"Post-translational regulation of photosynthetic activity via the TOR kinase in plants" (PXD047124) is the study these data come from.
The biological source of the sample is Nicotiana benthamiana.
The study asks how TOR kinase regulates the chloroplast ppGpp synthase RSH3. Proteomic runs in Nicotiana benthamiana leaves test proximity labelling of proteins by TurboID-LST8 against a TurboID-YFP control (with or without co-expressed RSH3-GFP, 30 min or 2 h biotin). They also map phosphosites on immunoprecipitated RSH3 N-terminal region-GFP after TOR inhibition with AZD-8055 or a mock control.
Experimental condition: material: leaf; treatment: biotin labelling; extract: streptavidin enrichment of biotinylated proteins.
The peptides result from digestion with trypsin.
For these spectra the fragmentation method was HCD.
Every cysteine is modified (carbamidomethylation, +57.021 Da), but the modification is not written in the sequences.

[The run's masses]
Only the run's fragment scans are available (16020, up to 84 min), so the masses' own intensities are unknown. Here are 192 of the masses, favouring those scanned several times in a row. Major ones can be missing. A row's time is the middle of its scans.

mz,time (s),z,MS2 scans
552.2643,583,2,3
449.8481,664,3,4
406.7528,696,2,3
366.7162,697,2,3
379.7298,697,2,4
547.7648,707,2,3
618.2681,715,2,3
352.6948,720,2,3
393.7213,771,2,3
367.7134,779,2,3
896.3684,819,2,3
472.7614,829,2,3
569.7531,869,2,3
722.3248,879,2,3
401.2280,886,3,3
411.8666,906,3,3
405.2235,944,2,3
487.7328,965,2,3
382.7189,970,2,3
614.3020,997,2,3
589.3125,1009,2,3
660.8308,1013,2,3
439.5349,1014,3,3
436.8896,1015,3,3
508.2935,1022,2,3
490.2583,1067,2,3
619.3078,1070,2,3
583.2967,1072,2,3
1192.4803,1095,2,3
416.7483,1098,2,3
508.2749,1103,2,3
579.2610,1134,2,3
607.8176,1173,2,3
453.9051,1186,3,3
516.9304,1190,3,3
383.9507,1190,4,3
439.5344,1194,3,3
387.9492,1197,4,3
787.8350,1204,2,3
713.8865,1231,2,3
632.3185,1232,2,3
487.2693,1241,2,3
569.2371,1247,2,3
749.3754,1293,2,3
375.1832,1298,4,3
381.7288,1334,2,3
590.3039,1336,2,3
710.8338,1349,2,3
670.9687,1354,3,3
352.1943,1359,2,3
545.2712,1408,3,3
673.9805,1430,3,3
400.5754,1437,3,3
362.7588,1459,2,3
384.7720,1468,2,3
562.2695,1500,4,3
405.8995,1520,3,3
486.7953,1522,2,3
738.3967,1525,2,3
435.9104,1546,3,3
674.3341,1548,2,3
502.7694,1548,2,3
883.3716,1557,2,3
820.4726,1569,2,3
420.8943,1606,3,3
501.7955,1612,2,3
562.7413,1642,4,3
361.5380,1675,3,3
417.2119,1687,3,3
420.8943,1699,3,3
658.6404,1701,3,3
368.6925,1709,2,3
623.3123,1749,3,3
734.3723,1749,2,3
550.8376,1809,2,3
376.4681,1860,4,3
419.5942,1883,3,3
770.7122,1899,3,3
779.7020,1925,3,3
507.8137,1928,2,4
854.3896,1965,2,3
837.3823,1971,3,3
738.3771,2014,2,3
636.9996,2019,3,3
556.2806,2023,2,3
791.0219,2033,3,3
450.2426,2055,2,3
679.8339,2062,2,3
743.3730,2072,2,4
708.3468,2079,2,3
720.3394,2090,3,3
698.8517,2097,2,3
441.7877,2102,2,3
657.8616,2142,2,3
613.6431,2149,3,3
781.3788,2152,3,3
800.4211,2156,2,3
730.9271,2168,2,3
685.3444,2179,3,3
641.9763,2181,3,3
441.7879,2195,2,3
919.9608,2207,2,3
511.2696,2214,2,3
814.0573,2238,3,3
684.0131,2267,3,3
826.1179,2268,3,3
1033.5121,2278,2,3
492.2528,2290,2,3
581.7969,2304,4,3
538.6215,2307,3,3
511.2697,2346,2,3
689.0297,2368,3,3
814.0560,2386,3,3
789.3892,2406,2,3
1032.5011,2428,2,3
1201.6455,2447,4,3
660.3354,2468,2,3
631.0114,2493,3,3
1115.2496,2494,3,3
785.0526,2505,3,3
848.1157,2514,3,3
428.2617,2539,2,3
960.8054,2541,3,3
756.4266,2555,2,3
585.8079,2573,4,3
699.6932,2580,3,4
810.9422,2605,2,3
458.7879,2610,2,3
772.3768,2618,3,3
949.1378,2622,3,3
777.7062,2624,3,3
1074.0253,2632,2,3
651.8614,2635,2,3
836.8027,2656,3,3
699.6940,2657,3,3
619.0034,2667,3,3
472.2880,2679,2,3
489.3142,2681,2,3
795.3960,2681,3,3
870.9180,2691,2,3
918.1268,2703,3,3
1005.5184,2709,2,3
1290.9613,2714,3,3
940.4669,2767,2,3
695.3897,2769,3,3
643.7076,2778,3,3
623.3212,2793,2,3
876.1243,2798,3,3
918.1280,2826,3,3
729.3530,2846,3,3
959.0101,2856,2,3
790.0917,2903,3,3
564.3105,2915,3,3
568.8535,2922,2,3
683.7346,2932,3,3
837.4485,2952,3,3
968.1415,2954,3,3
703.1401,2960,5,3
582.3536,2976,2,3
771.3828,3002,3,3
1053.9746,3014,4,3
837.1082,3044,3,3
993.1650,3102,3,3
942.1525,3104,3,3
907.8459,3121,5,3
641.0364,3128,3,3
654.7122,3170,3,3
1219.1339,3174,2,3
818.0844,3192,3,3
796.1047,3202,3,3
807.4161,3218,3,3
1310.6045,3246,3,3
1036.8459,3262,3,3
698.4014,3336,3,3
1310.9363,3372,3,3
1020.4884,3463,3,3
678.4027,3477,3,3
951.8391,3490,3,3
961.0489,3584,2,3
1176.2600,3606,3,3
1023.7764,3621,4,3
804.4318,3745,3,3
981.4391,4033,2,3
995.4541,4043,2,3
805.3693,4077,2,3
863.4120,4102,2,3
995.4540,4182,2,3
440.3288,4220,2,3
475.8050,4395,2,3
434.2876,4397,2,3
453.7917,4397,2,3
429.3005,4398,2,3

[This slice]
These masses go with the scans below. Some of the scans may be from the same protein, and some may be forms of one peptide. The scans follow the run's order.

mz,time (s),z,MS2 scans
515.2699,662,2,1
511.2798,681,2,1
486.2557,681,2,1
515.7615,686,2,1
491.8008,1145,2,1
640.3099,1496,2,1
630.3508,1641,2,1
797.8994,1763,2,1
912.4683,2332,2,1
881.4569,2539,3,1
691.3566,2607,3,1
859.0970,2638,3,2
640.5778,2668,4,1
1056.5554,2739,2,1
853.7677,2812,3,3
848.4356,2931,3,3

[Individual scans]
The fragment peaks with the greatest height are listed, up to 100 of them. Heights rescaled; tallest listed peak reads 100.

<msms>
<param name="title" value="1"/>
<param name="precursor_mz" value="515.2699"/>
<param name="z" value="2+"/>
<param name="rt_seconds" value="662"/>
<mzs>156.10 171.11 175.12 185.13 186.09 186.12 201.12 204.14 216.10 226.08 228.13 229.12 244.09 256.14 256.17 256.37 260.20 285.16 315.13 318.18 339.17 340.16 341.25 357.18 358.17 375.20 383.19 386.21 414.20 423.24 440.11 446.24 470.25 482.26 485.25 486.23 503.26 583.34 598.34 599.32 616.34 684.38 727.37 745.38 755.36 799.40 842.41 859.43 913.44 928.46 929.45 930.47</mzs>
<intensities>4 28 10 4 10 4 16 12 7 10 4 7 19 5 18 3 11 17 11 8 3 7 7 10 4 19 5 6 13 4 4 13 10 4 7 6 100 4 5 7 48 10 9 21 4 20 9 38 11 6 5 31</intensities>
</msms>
Rank 1: VANELGAGNGK - near certain, 99%
Explained peaks:
503.26 → y6
616.34 → y7
859.43 → y9
930.47 → y10
171.11 → b2
745.38 → y8
244.09 → int. NE
375.20 → y4
285.16 → b3
414.20 → b4
446.24 → y5
204.14 → y2
315.13 → int. ANE
913.44 → y10-NH3
357.18 → int. NEL
226.08 → int. NE-H2O
186.09 → int. AN
727.37 → y8-H2O
842.41 → y9-NH3
318.18 → y3
216.10 → int. NE-CO
599.32 → y7-NH3
486.23 → y6-NH3
386.21 → a4
186.12 → y2-H2O
358.17 → y4-NH3
339.17 → int. NEL-H2O

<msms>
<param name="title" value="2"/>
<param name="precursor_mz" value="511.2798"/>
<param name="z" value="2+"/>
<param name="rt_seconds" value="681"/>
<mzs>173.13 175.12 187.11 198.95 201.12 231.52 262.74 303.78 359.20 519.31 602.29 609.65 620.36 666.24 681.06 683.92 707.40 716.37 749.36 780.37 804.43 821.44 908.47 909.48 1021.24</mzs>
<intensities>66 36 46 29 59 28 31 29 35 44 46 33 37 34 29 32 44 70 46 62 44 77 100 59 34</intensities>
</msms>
Rank 1: LSNSTTTLGK - near certain, 99%
Explained peaks:
908.47 → y9
821.44 → y8
173.13 → a2
201.12 → b2
187.11 → y2-NH3
519.31 → y5
620.36 → y6

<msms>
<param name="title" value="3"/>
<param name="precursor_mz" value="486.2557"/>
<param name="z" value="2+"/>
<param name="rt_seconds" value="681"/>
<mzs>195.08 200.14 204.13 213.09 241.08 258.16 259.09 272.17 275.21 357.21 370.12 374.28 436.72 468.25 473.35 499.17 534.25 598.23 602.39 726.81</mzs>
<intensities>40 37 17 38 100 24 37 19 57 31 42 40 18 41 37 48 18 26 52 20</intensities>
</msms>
Rank 1: [-17.0265]-QEEEVVKK - near certain, 99%
Explained peaks:
241.08 → b2
275.21 → y2
602.39 → y5
499.17 → b4
370.12 → b3
374.28 → y3
213.09 → a2
259.09 → int. EE
473.35 → y4
357.21 → y6-H2O++
598.23 → b5

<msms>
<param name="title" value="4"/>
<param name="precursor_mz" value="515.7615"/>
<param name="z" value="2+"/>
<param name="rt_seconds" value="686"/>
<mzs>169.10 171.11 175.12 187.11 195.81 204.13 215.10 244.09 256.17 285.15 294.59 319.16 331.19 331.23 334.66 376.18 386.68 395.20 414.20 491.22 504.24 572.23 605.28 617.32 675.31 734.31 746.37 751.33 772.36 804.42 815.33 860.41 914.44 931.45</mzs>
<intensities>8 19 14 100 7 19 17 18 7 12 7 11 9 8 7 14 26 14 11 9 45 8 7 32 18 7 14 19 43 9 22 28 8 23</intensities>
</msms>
Against scan 1, the neutral mass is about 0.98 Da heavier. Shared peaks include scan 1's b2, b3, b4 and y2. Shifted by that mass: scan 1's y3 to 319.16, y4 to 376.18, y6 to 504.24, y7 to 617.32, y8 to 746.37.
Rank 1: VANELGAGN[+0.9840]GK - near certain, 98%
Explained peaks:
187.11 → y2-NH3
504.24 → y6
617.32 → y7
860.41 → y9
931.45 → y10
171.11 → b2
204.13 → y2
244.09 → int. NE
746.37 → y8
376.18 → y4
285.15 → b3
414.20 → b4
319.16 → y3

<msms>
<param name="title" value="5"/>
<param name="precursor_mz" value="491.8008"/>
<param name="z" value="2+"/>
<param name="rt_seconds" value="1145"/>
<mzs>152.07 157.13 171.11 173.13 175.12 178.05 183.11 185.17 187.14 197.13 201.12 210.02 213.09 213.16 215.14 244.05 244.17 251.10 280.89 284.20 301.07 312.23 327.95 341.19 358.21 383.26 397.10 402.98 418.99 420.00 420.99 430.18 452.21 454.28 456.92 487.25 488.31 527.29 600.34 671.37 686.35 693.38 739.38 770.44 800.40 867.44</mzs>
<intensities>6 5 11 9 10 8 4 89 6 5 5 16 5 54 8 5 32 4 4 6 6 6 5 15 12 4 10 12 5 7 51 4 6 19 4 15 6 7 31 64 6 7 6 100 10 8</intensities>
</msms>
Rank 1: VIVAIENPK - near certain, 99%
Explained peaks:
770.44 → y7
185.17 → a2
671.37 → y6
213.16 → b2
244.17 → y2
600.34 → y5
487.25 → y4
358.21 → y3
171.11 → int. VA
312.23 → b3
284.20 → int. IVA
383.26 → b4

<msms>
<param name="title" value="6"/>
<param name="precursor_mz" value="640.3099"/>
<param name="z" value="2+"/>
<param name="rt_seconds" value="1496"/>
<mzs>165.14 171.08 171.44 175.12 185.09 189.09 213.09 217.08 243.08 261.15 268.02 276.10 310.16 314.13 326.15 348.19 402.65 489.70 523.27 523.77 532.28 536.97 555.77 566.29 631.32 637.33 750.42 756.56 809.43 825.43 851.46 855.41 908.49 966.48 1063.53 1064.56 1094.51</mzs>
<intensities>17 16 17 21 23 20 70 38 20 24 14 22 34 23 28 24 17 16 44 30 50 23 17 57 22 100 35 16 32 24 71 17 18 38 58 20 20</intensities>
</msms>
Rank 1: TDPDTLAAFSGGK - near certain, 99%
Explained peaks:
637.33 → y7
851.46 → y9
213.09 → int. DP
1063.53 → y11
566.29 → y6
532.28 → y11++
523.27 → y11-H2O++
217.08 → b2
966.48 → y10
750.42 → y8
310.16 → y7-H2O++
523.77 → y11-NH3++
261.15 → y3
348.19 → y4
185.09 → int. DP-CO
314.13 → b3
631.32 → precursor-H2O++
189.09 → a2

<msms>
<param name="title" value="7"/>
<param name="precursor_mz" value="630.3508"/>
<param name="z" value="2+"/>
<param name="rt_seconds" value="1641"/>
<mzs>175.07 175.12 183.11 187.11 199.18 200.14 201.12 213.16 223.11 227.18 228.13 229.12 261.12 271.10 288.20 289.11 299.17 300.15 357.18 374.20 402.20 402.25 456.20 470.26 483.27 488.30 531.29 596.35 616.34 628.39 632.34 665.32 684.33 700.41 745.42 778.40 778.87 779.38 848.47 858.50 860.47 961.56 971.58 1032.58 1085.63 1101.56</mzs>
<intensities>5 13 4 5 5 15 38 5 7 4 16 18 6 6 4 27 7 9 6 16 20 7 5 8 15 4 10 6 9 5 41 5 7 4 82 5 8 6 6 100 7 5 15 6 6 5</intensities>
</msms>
Rank 1: SSNILLTENLR - near certain, 99%
Explained peaks:
858.50 → y7
745.42 → y6
632.34 → y5
289.11 → b3
402.20 → b4
374.20 → a4
228.13 → int. NI
200.14 → int. NI-CO
971.58 → y8
175.12 → y1
531.29 → y4
402.25 → y3
357.18 → int. ENL
1085.63 → y9
261.12 → a3
271.10 → b3-H2O
199.18 → int. IL-CO
175.07 → b2
288.20 → y2
227.18 → int. IL

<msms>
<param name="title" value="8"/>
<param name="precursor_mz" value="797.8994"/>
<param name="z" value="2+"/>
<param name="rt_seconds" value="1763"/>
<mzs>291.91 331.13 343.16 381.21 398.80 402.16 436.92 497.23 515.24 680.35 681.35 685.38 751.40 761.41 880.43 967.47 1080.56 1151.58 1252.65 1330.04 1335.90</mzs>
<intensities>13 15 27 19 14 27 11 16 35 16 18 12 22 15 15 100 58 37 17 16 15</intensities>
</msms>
Rank 1: IGGDTAISEAGELYAK - near certain, 99%
Explained peaks:
967.47 → y9
1080.56 → y10
1151.58 → y11
515.24 → b6
343.16 → b4
751.40 → y7
381.21 → y3
1252.65 → y12
497.23 → b6-H2O
680.35 → y6
880.43 → y8

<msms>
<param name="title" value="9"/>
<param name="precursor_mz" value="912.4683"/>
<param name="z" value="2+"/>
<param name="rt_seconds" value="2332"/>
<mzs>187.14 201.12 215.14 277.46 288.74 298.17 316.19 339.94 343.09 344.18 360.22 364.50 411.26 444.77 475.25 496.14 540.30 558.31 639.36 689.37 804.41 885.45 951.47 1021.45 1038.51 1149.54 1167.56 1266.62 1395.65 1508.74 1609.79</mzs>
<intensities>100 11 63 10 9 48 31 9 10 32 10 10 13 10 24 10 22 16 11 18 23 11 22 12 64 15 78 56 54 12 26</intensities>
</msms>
Rank 1: TITLEVESFDTIDNVK - likely, 75% or another sequence or form - long shot, 25%
Explained peaks:
187.14 → a2
1167.56 → y10
1038.51 → y9
215.14 → b2
1266.62 → y11
1395.65 → y12
298.17 → b3-H2O
344.18 → int. TLE
316.19 → b3
1609.79 → y14
475.25 → y4
804.41 → y7
540.30 → b5-H2O
951.47 → y8
689.37 → y6
558.31 → b5
1149.54 → y10-H2O
411.26 → b4-H2O
1508.74 → y13
639.36 → b6-H2O
360.22 → y3

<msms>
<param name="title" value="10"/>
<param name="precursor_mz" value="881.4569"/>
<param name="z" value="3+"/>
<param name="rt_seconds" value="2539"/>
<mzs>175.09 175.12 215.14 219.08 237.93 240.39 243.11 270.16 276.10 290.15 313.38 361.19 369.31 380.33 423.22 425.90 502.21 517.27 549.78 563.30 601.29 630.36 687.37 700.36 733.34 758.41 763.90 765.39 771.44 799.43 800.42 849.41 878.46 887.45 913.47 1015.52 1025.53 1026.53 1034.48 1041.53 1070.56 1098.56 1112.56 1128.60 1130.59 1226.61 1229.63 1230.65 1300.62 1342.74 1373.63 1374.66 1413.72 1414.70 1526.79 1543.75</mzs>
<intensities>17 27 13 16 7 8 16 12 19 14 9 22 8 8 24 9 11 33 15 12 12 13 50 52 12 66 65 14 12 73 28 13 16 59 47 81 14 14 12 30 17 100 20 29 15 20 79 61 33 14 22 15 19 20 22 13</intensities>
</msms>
Rank 1: RVEESVVNQGW[+15.9949]ITLQEAGINLDR - very likely, 90%
Explained peaks:
1098.56 → b10
1015.52 → y9
1229.63 → y11
799.43 → b7
758.41 → y7
763.90 → y13-H2O++
887.45 → y8
700.36 → b6
687.37 → y6
913.47 → b8
517.27 → y4
1300.62 → b11
1041.53 → b9
1128.60 → y10
175.12 → y1
1526.79 → y13-H2O
1413.72 → b12
1070.56 → a10
243.11 → int. NQ
878.46 → b15++
549.78 → b10++
290.15 → y2
1342.74 → y12
215.14 → int. IT
630.36 → y5
601.29 → b5
771.44 → a7
502.21 → int. NQGW[+15.9949]

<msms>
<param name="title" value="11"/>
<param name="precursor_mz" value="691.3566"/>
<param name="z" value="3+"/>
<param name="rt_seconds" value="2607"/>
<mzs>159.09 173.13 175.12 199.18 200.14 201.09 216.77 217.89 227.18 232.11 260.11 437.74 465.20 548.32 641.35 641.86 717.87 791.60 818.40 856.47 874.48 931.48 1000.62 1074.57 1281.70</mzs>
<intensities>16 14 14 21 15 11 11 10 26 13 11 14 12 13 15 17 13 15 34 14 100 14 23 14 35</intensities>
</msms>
Rank 1: unassigned

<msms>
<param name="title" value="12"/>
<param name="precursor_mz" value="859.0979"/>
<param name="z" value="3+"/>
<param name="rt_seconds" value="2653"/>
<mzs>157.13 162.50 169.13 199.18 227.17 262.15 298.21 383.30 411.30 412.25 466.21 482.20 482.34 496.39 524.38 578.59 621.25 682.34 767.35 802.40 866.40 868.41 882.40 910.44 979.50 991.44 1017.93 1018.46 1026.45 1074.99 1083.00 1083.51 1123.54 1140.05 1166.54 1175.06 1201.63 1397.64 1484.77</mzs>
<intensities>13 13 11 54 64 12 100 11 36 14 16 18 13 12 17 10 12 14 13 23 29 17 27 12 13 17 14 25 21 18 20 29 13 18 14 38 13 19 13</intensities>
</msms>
Rank 1: LIALLANGEFH[+15.9949]SGEQLGETLGM[+15.9949]SR - long shot, 25% or another sequence or form - likely, 75%
Explained peaks:
298.21 → b3
227.17 → b2
199.18 → a2
1175.06 → y22++
411.30 → b4
866.40 → y8
802.40 → y8-CH4SO
1026.45 → y19++
1083.00 → y20++
524.38 → b5
466.21 → y4
412.25 → int. LLAN
1166.54 → y22-NH3++
1017.93 → y19-NH3++
979.50 → y9
767.35 → y14++
262.15 → y2
496.39 → a5
383.30 → a4

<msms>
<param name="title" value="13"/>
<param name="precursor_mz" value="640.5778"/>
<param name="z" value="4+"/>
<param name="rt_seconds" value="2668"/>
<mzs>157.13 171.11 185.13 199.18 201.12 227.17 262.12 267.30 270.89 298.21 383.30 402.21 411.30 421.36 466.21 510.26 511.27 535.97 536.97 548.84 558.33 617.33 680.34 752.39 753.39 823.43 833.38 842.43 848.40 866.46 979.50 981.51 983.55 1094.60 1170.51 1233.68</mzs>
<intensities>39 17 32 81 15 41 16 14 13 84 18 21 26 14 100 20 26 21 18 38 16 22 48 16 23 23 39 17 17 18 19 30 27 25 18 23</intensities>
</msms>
Rank 1: LIALLANGEFHSGEQLGETLGM[+15.9949]SR - very likely, 90%
Explained peaks:
466.21 → y4
298.21 → b3
199.18 → a2
680.34 → y6
227.17 → b2
157.13 → int. IA-CO
185.13 → int. IA
411.30 → b4
402.21 → y4-CH4SO
171.11 → int. LG
848.40 → y8-H2O

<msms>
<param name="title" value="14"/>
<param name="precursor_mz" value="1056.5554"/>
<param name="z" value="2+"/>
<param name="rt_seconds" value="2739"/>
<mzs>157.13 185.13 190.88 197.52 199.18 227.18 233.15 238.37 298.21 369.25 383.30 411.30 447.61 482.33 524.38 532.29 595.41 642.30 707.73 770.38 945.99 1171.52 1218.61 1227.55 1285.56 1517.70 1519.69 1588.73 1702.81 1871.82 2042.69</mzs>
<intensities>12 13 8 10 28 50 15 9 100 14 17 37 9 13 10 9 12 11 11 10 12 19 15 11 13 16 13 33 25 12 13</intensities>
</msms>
Relative to scan 13, the neutral mass is about 447.19 Da lighter. The peaks in common include that scan's b2, b3 and b4. Shifted by that mass: scan 13's y6 to 233.15 (y2 here).
Rank 1: LIALLANGEFHSGEQLGETL - very likely, 90%
Explained peaks:
298.21 → b3
227.18 → b2
411.30 → b4
1588.73 → y15
199.18 → a2
383.30 → a4
1517.70 → y14
233.15 → y2
369.25 → int. ALLA
185.13 → int. IA
595.41 → b6
157.13 → int. IA-CO
524.38 → b5
532.29 → y5

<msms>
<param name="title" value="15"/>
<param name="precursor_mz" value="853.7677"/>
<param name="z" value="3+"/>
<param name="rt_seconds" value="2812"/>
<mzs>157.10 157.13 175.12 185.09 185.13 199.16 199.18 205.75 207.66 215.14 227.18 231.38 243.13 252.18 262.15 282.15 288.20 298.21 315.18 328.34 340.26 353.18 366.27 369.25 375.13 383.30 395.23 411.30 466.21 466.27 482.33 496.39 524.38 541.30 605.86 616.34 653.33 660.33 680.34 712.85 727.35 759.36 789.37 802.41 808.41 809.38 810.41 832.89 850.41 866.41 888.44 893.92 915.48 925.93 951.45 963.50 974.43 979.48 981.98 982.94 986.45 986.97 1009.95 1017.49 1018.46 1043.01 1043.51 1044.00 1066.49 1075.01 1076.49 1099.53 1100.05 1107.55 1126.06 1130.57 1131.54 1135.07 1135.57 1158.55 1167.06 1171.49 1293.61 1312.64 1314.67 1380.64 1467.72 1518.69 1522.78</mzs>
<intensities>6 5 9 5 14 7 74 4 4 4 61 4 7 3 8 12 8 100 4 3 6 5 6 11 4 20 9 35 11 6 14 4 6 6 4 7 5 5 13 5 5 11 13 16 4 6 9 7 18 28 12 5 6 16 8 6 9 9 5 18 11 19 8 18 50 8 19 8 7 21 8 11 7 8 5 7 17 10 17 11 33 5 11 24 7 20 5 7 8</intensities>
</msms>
Same neutral mass as scan 13, in a different charge state, but 2 min later. Recurring here: scan 13's b2, b3, b4, y4 and y6.
Rank 1: LIALLANGEFHSGEQLGETLGM[+15.9949]SR - near certain, 99%
Explained peaks:
298.21 → b3
199.18 → a2
227.18 → b2
1018.46 → y19++
411.30 → b4
1167.06 → y22++
866.41 → y8
1075.01 → y20++
383.30 → a4
1380.64 → y13
1043.51 → y20-CH4SO++ iso1
982.94 → y18++
1131.54 → y21++
1135.57 → y22-CH4SO++ iso1
925.93 → y17++
802.41 → y8-CH4SO
185.13 → int. IA
680.34 → y6
986.45 → y19-CH4SO++
466.21 → y4
1158.55 → y22-NH3++
369.25 → int. ALLA
759.36 → y14++
1293.61 → y12
1135.07 → y22-CH4SO++
175.12 → y1
974.43 → y18-NH3++
979.48 → y9
262.15 → y2
1009.95 → y19-NH3++
1043.01 → y20-CH4SO++
1107.55 → y10
1066.49 → y20-NH3++
832.89 → y15++
616.34 → y6-CH4SO
524.38 → b5
809.38 → y7
157.13 → int. IA-CO
893.92 → y17-CH4SO++
496.39 → a5
215.14 → int. TL

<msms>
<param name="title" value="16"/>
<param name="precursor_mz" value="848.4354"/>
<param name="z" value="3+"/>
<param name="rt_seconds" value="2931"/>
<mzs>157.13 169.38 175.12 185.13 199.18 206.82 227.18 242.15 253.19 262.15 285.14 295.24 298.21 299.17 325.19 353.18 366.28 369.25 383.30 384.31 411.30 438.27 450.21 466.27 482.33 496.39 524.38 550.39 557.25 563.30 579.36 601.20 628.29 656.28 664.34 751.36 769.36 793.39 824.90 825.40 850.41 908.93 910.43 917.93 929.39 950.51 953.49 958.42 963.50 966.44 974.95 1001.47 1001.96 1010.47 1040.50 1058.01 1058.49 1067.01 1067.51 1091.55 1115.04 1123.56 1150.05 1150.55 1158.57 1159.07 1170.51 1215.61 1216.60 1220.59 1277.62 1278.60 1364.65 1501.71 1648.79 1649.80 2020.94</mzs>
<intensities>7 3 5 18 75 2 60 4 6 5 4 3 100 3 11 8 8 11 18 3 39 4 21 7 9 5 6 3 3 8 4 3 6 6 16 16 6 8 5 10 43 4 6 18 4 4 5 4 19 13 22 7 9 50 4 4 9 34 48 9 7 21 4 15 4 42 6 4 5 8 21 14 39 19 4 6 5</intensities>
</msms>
Compared with scan 15, this peptide measures about 16.00 Da lighter. The peaks in common include that scan's b2, b3, b4, b5, y1 and y2. Moved by the same mass: scan 15's y4 to 450.21, y6 to 664.34, y7 to 793.39, y8 to 850.41, y9 to 963.50.
Rank 1: LIALLANGEFHSGEQLGETLGMSR - near certain, 99%
Explained peaks:
298.21 → b3
199.18 → a2
227.18 → b2
1010.47 → y19++
1067.51 → y20++ iso1
850.41 → y8
1159.07 → y22++
411.30 → b4
1364.65 → y13
1067.01 → y20++
974.95 → y18++
450.21 → y4
1277.62 → y12
1123.56 → y21++
1501.71 → y14
963.50 → y9
185.13 → int. IA
383.30 → a4
917.93 → y17++
664.34 → y6
751.36 → y14++
1150.55 → y22-NH3++
966.44 → y18-NH3++
369.25 → int. ALLA
1001.96 → y19-NH3++
1058.49 → y20-NH3++
1091.55 → y10
1220.59 → y11
793.39 → y7
563.30 → y5
157.13 → int. IA-CO
1115.04 → y21-NH3++
1001.47 → y19-H2O++
524.38 → b5
1649.80 → y15 iso1
496.39 → a5
824.90 → y15++
175.12 → y1
262.15 → y2
285.14 → int. FH
1150.05 → y22-H2O++
1648.79 → y15
1215.61 → y23++
1058.01 → y20-H2O++
242.15 → int. QL
908.93 → y17-H2O++
299.17 → int. LAN

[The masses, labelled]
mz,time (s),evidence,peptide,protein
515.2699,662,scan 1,VANELGAGNGK,Protein DETOXIFICATION 27-like isoform X1 (A0AC58SI01)
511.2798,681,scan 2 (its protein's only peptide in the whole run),LSNSTTTLGK,Polyadenylate-binding protein-interacting protein 7 (A0A1U7WT42) (rests on one peptide)
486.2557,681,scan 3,[-17.0265]-QEEEVVKK,Uncharacterized protein LOC104209985 isoform X1 (A0A1U7V4A9)
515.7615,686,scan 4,VANELGAGN[+0.9840]GK,Protein DETOXIFICATION 27-like isoform X1 (A0AC58SI01)
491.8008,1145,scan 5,VIVAIENPK,Small ribosomal subunit protein uS2 (A0A1U7XTQ8)
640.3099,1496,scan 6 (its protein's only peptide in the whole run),TDPDTLAAFSGGK,Outer envelope protein 61 (A0A1U7Z1U3) (rests on one peptide)
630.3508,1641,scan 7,SSNILLTENLR,non-specific serine/threonine protein kinase (A0A1U7YIN4)
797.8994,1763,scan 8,IGGDTAISEAGELYAK,"6-phosphofructo-2-kinase/fructose-2, 6-bisphosphatase-like (A0A1U7X715)"
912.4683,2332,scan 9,TITLEVESFDTIDNVK (uncertain),-
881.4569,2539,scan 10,RVEESVVNQGW[+15.9949]ITLQEAGINLDR,"birA of Escherichia coli, a contaminant"
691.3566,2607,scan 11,unassigned,-
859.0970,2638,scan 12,LIALLANGEFH[+15.9949]SGEQLGETLGM[+15.9949]SR (only a guess),"birA of Escherichia coli, a contaminant, if the peptide is right"
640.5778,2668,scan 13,LIALLANGEFHSGEQLGETLGM[+15.9949]SR,"birA of Escherichia coli, a contaminant"
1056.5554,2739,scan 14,LIALLANGEFHSGEQLGETL,"birA of Escherichia coli, a contaminant"
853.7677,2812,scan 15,LIALLANGEFHSGEQLGETLGM[+15.9949]SR,"birA of Escherichia coli, a contaminant"
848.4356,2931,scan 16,LIALLANGEFHSGEQLGETLGMSR,"birA of Escherichia coli, a contaminant"

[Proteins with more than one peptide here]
- Scans 10, 13, 14, 15 and 16: 3 peptides of Bifunctional ligase/repressor BirA (birA, P06709, Escherichia coli), a common contaminant. These scans cover residues 10-33 and 213-235 of its 321 residues. Scan 12 may belong here too.